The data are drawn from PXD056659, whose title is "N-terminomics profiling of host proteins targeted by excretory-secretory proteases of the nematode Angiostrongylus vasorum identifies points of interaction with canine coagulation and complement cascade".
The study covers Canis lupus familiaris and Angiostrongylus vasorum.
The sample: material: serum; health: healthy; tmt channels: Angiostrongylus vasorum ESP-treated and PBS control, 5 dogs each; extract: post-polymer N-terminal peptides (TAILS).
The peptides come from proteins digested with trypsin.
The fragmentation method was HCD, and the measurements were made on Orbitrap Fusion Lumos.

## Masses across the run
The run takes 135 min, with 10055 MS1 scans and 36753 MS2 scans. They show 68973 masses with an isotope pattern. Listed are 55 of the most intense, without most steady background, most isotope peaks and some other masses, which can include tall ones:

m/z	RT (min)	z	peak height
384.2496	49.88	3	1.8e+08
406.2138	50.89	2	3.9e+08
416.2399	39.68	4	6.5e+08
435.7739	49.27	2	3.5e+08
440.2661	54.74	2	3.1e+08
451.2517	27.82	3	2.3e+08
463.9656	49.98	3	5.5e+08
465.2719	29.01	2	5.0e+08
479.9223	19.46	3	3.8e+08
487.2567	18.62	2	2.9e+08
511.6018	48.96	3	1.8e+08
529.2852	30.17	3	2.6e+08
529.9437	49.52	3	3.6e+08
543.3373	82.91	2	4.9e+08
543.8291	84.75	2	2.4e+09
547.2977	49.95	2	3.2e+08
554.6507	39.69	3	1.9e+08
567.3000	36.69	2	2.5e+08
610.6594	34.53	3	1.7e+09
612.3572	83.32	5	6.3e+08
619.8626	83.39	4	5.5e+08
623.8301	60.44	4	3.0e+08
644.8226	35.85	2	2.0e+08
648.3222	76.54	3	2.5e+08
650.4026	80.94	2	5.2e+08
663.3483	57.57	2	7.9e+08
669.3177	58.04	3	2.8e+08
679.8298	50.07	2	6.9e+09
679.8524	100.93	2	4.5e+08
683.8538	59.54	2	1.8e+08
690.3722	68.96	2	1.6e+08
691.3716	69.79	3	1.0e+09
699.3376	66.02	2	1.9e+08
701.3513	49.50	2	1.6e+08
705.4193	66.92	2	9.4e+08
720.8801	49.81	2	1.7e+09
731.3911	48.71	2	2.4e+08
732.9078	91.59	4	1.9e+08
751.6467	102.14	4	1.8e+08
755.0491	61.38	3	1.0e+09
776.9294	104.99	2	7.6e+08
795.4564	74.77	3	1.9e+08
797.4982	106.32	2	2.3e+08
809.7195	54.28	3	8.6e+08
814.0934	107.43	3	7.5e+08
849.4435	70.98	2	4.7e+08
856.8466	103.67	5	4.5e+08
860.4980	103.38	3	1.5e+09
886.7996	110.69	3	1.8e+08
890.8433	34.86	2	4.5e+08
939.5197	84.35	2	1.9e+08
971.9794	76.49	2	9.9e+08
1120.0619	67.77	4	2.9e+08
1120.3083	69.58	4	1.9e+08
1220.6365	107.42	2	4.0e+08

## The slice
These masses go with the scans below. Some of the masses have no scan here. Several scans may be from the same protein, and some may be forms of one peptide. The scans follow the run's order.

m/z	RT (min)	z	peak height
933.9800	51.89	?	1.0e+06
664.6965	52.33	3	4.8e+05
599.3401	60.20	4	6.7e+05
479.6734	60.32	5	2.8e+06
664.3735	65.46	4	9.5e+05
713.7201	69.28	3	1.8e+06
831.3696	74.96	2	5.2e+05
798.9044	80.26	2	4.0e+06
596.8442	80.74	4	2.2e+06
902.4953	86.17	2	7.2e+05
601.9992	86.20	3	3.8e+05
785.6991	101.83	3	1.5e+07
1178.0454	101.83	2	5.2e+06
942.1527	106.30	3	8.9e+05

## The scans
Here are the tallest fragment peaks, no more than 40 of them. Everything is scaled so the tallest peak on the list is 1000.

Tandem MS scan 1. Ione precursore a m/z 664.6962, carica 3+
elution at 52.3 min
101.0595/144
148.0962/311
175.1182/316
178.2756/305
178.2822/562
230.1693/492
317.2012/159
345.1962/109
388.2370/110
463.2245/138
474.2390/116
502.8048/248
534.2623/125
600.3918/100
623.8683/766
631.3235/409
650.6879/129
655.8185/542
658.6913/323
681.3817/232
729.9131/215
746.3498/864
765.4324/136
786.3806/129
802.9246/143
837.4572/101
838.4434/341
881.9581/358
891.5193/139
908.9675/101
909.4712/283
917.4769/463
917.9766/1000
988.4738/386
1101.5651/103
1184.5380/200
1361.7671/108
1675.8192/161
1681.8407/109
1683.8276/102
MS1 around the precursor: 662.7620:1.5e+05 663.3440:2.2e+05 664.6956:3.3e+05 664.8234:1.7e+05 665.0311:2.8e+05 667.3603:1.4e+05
Top candidate: [+229.1629]-SAQDDIEIK[+229.1629]ASGSGR
Confidence: 0.99
From: Complement C3 (LOC484960, A0A8C0P4C6, Canis lupus)
Fragment ions: y1 175.1182; y5 463.2245; y6 534.2623; y7 891.5193; y8(2+) 502.8048; y10(2+) 623.8683; y11 1361.7671; y11(2+) 681.3817; y13(2+) 802.9246; y14(2+) 838.4434; b1 317.2012; b2 388.2370; b4 631.3235; b5 746.3498; b7 988.4738; b8 1101.5651; b9(2+) 729.9131; b10(2+) 765.4324; b12(2+) 837.4572; prec-H2O(3+) 658.6913; int EIK[+229.1629] 600.3918; cleaved tag 230.1693

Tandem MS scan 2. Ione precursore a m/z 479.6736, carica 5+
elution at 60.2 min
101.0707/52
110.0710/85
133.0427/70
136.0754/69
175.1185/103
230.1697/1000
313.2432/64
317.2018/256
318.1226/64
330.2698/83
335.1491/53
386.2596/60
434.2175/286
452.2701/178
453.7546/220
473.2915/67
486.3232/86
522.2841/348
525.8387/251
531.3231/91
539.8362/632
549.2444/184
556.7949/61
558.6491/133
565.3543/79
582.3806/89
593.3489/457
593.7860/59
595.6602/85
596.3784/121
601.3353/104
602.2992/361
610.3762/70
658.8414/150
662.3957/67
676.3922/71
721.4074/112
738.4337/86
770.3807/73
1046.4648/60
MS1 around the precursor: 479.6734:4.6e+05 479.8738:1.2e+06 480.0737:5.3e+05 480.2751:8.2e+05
Top candidate: [+229.1629]-SYLQK[+229.1629]IC[+57.0215]HK[+229.1629]DVC[+57.0215]R
Confidence: 0.99
From: Complement C3 (LOC484960, A0A8C0P4C6, Canis lupus)
Fragment ions: y1 175.1185; y2 335.1491; y3 434.2175; y4 549.2444; y5(2+) 453.7546; y6(2+) 522.2841; y7(2+) 602.2992; y8(2+) 658.8414; y9(3+) 558.6491; y10(3+) 601.3353; b1 317.2018; b3 593.3489; b4 721.4074; b5(2+) 539.8362; b6(2+) 596.3784; b7(2+) 676.3922; y2-NH3 318.1226; y7-NH3(2+) 593.7860; b5-NH3(2+) 531.3231; a2 452.2701; a3 565.3543; int K[+229.1629]D 473.2915; int QK[+229.1629] 486.3232; int C[+57.0215]HK[+229.1629]D 770.3807; Q immonium 101.0707; H immonium 110.0710; C(cam) immonium 133.0427; Y immonium 136.0754; cleaved tag 230.1697

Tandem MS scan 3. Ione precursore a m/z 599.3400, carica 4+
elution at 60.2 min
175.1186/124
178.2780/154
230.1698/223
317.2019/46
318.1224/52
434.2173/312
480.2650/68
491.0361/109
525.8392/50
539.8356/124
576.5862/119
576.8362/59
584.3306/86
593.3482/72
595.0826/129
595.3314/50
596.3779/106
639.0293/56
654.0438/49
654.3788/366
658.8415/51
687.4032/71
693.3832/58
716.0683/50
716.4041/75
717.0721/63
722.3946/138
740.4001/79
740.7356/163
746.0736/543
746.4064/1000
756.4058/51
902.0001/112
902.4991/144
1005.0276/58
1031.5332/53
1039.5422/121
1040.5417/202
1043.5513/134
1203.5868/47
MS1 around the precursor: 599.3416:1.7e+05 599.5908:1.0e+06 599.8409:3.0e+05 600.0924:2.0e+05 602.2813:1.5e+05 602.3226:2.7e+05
The same neutral mass as scan 2, at another charge and at about the same time. The peaks in common include scan 2's b1, b3, b5(2+), b6(2+), y1, y3 and y8(2+).
Top candidate: [+229.1629]-SYLQK[+229.1629]IC[+57.0215]HK[+229.1629]DVC[+57.0215]R
Confidence: 0.99
From: Complement C3 (LOC484960, A0A8C0P4C6, Canis lupus)
Fragment ions: y1 175.1186; y3 434.2173; y6 1043.5513; y7 1203.5868; y8(2+) 658.8415; y11(3+) 639.0293; y12(3+) 693.3832; b1 317.2019; b2 480.2650; b3 593.3482; b5(2+) 539.8356; b6(2+) 596.3779; b10(3+) 654.3788; b11(3+) 687.4032; y2-NH3 318.1224; prec-NH3(4+) 595.0826; cleaved tag 230.1698; prec-NH3(4+) M+1 595.3314

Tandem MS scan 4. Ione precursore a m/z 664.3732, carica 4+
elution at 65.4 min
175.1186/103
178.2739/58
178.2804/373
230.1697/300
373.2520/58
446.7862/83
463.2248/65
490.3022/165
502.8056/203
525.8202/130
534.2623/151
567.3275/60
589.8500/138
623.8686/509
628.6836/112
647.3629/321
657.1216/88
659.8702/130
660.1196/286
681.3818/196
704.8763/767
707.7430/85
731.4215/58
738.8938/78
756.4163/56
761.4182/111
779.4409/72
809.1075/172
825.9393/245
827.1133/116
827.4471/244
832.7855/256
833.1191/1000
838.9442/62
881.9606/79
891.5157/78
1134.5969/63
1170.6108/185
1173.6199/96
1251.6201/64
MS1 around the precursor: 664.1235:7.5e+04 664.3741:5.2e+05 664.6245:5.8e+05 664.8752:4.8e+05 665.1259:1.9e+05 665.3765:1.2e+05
Relative to scan 1, this peptide measures about 662.40 Da heavier. The peaks in common include scan 1's y1, y5, y6, y7, y8(2+), y10(2+) and y11(2+).
Top candidate: [+229.1629]-SAK[+229.1629]FSAQDDIEIK[+229.1629]ASGSGR
Confidence: 0.99
From: Complement C3 (LOC484960, A0A8C0P4C6, Canis lupus)
Fragment ions: y1 175.1186; y5 463.2248; y6 534.2623; y7 891.5157; y8(2+) 502.8056; y9(2+) 567.3275; y10(2+) 623.8686; y11(2+) 681.3818; y12(2+) 738.8938; y15(2+) 881.9606; y17(3+) 756.4163; b3(2+) 373.2520; b4(2+) 446.7862; b5(2+) 490.3022; b6(2+) 525.8202; b7(2+) 589.8500; b8(2+) 647.3629; b9(2+) 704.8763; b10(2+) 761.4182; b11(2+) 825.9393; b13(3+) 707.7430; b14(3+) 731.4215; b16(3+) 779.4409; prec-H2O(4+) 659.8702; prec-NH3(4+) 660.1196; cleaved tag 230.1697

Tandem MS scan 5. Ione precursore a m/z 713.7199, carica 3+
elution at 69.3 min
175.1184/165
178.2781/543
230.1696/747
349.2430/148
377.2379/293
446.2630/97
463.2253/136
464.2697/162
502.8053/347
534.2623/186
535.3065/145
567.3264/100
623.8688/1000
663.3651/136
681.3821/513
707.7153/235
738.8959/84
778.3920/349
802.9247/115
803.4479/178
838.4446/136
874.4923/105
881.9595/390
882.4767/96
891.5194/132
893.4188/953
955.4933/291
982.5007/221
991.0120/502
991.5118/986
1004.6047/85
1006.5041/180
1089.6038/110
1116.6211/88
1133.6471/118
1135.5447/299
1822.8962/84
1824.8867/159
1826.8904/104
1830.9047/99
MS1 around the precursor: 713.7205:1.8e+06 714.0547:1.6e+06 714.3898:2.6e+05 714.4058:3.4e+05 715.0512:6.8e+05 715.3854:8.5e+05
Against scan 1, the neutral mass is about 147.07 Da heavier. Shared peaks include that scan's y5, y6, y7, y8(2+), y10(2+), y11(2+), y13(2+) and y14(2+). Moved by the same mass: scan 1's b1 to 464.2697 (b2 here), b2 to 535.3065 (b3 here), b4 to 778.3920 (b5 here), b5 to 893.4188 (b6 here), b7 to 1135.5447 (b8 here).
Top candidate: [+229.1629]-FSAQDDIEIK[+229.1629]ASGSGR
Confidence: 0.99
From: Complement C3 (LOC484960, A0A8C0P4C6, Canis lupus)
Fragment ions: y1 175.1184; y5 463.2253; y6 534.2623; y7 891.5194; y7(2+) 446.2630; y8 1004.6047; y8(2+) 502.8053; y9 1133.6471; y9(2+) 567.3264; y10(2+) 623.8688; y11(2+) 681.3821; y12(2+) 738.8959; y13(2+) 802.9247; y14(2+) 838.4446; y15(2+) 881.9595; b1 377.2379; b2 464.2697; b3 535.3065; b4 663.3651; b5 778.3920; b6 893.4188; b7 1006.5041; b8 1135.5447; b10(2+) 803.4479; b12(2+) 882.4767; y7-NH3 874.4923; y9-NH3 1116.6211; a1 349.2430; prec-H2O(3+) 707.7153; cleaved tag 230.1696

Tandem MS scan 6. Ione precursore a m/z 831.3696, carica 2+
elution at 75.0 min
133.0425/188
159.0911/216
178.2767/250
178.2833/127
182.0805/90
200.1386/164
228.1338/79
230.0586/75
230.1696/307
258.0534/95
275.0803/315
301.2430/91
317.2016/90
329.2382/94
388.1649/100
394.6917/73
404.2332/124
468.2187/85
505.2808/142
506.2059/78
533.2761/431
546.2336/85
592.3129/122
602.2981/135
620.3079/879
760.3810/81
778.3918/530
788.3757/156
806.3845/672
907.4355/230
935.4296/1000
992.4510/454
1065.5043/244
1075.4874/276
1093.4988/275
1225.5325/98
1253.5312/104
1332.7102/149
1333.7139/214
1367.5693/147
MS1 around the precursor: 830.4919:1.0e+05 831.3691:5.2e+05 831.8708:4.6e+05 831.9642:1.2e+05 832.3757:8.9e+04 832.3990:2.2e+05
Top candidate: [+229.1629]-SSESWEGTC[+57.0215]NLY
Confidence: 0.99
From: Complement C3 (LOC484960, A0A8C0P4C6, Canis lupus)
Fragment ions: y1 182.0805; b1 317.2016; b2 404.2332; b3 533.2761; b4 620.3079; b5 806.3845; b6 935.4296; b7 992.4510; b8 1093.4988; b9 1253.5312; b10 1367.5693; b4-H2O 602.2981; b5-H2O 788.3757; b8-H2O 1075.4874; a3 505.2808; a4 592.3129; a5 778.3918; a6 907.4355; a8 1065.5043; a9 1225.5325; int NL-CO 200.1386; int NL 228.1338; int C[+57.0215]N 275.0803; int C[+57.0215]NL 388.1649; C(cam) immonium 133.0425; W immonium 159.0911; cleaved tag 230.1696

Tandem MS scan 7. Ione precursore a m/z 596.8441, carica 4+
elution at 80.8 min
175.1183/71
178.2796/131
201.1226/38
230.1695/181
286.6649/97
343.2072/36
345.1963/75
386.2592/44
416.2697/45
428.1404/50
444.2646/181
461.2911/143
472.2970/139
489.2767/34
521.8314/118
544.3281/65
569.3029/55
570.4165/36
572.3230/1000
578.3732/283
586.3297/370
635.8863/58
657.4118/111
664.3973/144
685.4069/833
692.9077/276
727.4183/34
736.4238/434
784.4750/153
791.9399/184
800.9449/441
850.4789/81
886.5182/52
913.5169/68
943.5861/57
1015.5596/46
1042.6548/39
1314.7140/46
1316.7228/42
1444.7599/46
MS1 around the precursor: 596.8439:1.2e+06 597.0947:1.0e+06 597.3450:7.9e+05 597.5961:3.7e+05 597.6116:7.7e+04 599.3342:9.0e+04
Top candidate: [+229.1629]-EVQVVESGGDLVK[+229.1629]PGGSLR
Confidence: 0.75
Fragment ions: y1 175.1183; y5 489.2767; y7 943.5861; y7(2+) 472.2970; y8 1042.6548; y8(2+) 521.8314; y9(2+) 578.3732; y10(2+) 635.8863; y11(2+) 664.3973; y12(2+) 692.9077; y13(2+) 736.4238; y14(2+) 800.9449; y15(2+) 850.4789; b4 685.4069; b5 784.4750; b6 913.5169; y13-H2O(2+) 727.4183; y14-H2O(2+) 791.9399; a4 657.4118; int SL 201.1226; int LVK[+229.1629] 570.4165; cleaved tag 230.1695

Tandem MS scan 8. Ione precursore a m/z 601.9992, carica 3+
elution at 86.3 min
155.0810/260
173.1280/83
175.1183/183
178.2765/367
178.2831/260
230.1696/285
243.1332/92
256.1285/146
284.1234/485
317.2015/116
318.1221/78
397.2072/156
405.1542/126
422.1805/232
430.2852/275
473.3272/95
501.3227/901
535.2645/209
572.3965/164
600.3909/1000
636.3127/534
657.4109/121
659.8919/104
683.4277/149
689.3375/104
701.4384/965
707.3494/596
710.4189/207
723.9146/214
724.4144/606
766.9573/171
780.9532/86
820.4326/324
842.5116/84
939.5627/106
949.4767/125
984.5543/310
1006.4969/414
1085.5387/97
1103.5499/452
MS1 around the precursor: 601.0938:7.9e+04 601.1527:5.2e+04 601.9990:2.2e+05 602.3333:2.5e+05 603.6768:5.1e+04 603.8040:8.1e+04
Top candidate: [+229.1629]-SLAVTPGELATISC[+57.0215]R
Confidence: 0.99
From: Ig-like domain-containing protein (A0A8C0SLK7, Canis lupus)
Fragment ions: y1 175.1183; y3 422.1805; y4 535.2645; y5 636.3127; y6 707.3494; y7 820.4326; y8 949.4767; y9 1006.4969; y10 1103.5499; b1 317.2015; b2 430.2852; b3 501.3227; b4 600.3909; b5 701.4384; b8 984.5543; y2-NH3 318.1221; y3-NH3 405.1542; y6-H2O 689.3375; y10-H2O 1085.5387; b5-H2O 683.4277; a3 473.3272; a4 572.3965; int PG 155.0810; int EL 243.1332; int TPG 256.1285; int PGE 284.1234; int PGEL 397.2072; cleaved tag 230.1696

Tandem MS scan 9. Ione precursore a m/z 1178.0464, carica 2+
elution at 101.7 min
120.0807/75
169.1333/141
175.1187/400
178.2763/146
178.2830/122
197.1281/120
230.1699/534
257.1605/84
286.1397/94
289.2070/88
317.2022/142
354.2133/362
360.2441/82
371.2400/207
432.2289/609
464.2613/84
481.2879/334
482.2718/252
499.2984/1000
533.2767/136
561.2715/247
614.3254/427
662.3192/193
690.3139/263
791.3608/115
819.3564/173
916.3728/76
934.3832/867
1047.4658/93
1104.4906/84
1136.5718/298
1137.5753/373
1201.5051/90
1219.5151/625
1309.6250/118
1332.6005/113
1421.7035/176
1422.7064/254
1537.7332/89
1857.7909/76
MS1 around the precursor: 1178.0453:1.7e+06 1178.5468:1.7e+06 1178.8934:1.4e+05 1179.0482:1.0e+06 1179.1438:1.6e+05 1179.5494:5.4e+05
Top candidate: [+229.1629]-SDEEEDLGDIFFDDQPVR
Confidence: 0.99
From: Complement C3 (LOC484960, A0A8C0P4C6, Canis lupus)
Fragment ions: y1 175.1187; y3 371.2400; y4 499.2984; y5 614.3254; y9 1136.5718; y12 1421.7035; b1 317.2022; b2 432.2289; b3 561.2715; b4 690.3139; b5 819.3564; b6 934.3832; b7 1047.4658; b8 1104.4906; b9 1219.5151; b10 1332.6005; y2-NH3 257.1605; y3-NH3 354.2133; y4-H2O 481.2879; y4-NH3 482.2718; b6-H2O 916.3728; b9-H2O 1201.5051; a1 289.2070; a3 533.2767; a4 662.3192; a5 791.3608; int PV-CO 169.1333; int PV 197.1281; int DLG 286.1397; F immonium 120.0807; cleaved tag 230.1699; y9 M+1 1137.5753; y12 M+1 1422.7064

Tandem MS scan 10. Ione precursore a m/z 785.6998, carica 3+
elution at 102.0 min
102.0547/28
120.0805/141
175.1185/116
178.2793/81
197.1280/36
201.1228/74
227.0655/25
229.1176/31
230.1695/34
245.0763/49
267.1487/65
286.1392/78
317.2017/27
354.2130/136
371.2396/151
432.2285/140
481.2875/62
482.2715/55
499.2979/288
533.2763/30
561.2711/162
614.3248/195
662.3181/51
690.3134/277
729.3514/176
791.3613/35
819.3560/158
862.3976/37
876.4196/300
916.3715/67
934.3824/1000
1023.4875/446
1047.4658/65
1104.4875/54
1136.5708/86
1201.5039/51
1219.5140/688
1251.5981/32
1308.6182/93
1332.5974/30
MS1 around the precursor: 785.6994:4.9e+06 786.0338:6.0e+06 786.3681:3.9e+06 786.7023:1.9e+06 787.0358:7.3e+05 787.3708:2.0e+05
Same neutral mass as scan 9, in a different charge state and at about the same time. Recurring here: scan 9's b8, b9, b10, y1, y3, y4, y5 and y9.
Top candidate: [+229.1629]-SDEEEDLGDIFFDDQPVR
Confidence: 0.99
From: Complement C3 (LOC484960, A0A8C0P4C6, Canis lupus)
Fragment ions: y1 175.1185; y3 371.2396; y4 499.2979; y5 614.3248; y6 729.3514; y7 876.4196; y8 1023.4875; y9 1136.5708; y10 1251.5981; y11 1308.6182; b1 317.2017; b2 432.2285; b3 561.2711; b4 690.3134; b5 819.3560; b6 934.3824; b7 1047.4658; b8 1104.4875; b9 1219.5140; b10 1332.5974; y3-NH3 354.2130; y4-H2O 481.2875; y4-NH3 482.2715; b6-H2O 916.3715; b9-H2O 1201.5039; a3 533.2763; a4 662.3181; a5 791.3613; int PV 197.1280; int DL-CO 201.1228; int DE-H2O 227.0655; int DL 229.1176; int DE 245.0763; int DLG 286.1392; E immonium 102.0547; F immonium 120.0805; cleaved tag 230.1695

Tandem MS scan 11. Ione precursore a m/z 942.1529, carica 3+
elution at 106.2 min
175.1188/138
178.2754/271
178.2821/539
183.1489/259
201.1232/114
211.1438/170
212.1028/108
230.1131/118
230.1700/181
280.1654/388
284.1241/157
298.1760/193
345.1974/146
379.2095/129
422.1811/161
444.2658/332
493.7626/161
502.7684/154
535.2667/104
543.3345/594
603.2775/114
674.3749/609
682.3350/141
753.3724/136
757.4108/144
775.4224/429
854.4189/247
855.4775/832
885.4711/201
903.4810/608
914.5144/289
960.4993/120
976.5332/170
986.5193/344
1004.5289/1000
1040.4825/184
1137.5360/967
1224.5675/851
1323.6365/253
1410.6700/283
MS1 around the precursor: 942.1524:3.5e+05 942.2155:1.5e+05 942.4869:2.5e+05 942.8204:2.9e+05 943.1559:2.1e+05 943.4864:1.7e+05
Top candidate: [+229.1629]-DIVMTQTPLSVSVSPGETAFISC[+57.0215]R
Confidence: 0.75
Fragment ions: y1 175.1188; y3 422.1811; y4 535.2667; y5 682.3350; y6 753.3724; y7 854.4189; y9 1040.4825; y10 1137.5360; y11 1224.5675; y12 1323.6365; y13 1410.6700; b1 345.1974; int PLS-H2O 280.1654; int PGE 284.1241; int PLS 298.1760; int PGETAF 603.2775; cleaved tag 230.1700

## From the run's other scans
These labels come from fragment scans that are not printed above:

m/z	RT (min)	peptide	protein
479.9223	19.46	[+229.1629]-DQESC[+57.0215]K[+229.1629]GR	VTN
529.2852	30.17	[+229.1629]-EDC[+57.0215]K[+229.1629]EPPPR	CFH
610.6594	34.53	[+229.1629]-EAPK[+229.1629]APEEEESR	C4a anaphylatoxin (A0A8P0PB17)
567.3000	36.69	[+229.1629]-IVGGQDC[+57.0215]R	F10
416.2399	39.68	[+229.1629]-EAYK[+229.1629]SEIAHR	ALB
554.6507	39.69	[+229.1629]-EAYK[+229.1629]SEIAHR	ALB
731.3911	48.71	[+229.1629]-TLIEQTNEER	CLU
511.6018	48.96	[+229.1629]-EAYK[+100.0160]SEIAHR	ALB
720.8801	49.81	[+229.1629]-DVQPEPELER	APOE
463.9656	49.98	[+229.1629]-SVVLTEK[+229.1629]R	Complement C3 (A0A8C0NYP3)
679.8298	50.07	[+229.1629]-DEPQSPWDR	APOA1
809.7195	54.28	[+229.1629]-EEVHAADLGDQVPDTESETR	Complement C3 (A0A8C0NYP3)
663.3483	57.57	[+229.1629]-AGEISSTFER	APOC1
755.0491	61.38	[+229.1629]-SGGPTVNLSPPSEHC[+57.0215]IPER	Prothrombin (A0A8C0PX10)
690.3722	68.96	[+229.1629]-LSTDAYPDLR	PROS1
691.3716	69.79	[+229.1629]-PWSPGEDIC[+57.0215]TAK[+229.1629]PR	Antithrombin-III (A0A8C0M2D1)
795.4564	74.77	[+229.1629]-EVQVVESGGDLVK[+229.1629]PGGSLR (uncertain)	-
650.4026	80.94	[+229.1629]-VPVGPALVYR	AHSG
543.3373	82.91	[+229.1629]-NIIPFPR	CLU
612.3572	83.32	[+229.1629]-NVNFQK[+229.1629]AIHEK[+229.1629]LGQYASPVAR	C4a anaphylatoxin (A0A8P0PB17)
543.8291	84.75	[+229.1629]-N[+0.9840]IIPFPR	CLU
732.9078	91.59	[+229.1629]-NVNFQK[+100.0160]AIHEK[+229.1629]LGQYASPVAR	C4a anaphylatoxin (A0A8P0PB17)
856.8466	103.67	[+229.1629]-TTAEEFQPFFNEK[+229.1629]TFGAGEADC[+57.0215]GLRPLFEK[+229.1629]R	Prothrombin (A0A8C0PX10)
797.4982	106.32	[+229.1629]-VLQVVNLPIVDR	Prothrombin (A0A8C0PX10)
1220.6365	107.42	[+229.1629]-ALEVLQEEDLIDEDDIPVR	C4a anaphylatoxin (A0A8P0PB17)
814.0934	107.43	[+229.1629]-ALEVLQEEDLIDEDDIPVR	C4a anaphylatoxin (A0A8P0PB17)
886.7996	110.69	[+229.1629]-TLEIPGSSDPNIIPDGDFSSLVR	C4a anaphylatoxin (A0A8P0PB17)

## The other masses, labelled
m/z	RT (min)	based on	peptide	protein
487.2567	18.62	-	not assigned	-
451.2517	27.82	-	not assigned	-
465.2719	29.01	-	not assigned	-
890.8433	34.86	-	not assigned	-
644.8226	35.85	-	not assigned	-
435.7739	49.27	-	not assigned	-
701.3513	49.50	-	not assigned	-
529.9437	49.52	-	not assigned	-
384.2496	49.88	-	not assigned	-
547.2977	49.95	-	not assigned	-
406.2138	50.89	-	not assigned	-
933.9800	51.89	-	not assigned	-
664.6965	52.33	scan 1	[+229.1629]-SAQDDIEIK[+229.1629]ASGSGR	Complement C3 (A0A8C0P4C6)
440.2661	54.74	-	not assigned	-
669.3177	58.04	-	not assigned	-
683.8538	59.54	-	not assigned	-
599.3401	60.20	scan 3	[+229.1629]-SYLQK[+229.1629]IC[+57.0215]HK[+229.1629]DVC[+57.0215]R	Complement C3 (A0A8C0P4C6)
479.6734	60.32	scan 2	[+229.1629]-SYLQK[+229.1629]IC[+57.0215]HK[+229.1629]DVC[+57.0215]R	Complement C3 (A0A8C0P4C6)
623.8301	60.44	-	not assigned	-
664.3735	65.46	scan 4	[+229.1629]-SAK[+229.1629]FSAQDDIEIK[+229.1629]ASGSGR	Complement C3 (A0A8C0P4C6)
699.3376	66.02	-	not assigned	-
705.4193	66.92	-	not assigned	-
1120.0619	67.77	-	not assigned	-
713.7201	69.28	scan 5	[+229.1629]-FSAQDDIEIK[+229.1629]ASGSGR	Complement C3 (A0A8C0P4C6)
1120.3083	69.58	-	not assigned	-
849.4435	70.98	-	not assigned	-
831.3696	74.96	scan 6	[+229.1629]-SSESWEGTC[+57.0215]NLY	Complement C3 (A0A8C0P4C6)
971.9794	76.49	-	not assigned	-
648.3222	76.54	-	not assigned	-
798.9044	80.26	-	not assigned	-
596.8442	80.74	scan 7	[+229.1629]-EVQVVESGGDLVK[+229.1629]PGGSLR (uncertain)	-
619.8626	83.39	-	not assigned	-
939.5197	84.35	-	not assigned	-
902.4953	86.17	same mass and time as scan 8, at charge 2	[+229.1629]-SLAVTPGELATISC[+57.0215]R	Ig-like domain-containing protein (A0A8C0SLK7)
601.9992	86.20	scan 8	[+229.1629]-SLAVTPGELATISC[+57.0215]R	Ig-like domain-containing protein (A0A8C0SLK7)
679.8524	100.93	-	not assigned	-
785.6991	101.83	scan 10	[+229.1629]-SDEEEDLGDIFFDDQPVR	Complement C3 (A0A8C0P4C6)
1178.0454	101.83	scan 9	[+229.1629]-SDEEEDLGDIFFDDQPVR	Complement C3 (A0A8C0P4C6)
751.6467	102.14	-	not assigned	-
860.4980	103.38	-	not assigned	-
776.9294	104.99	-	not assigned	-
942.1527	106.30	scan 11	[+229.1629]-DIVMTQTPLSVSVSPGETAFISC[+57.0215]R (uncertain)	-

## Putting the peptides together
- Scans 1, 2, 3, 4, 5, 6, 9 and 10: 6 peptides of Complement C3 (LOC484960, A0A8C0P4C6, Canis lupus). These scans cover residues 753-770, 1323-1341, 1353-1364 and 1499-1511 of its 1662 residues.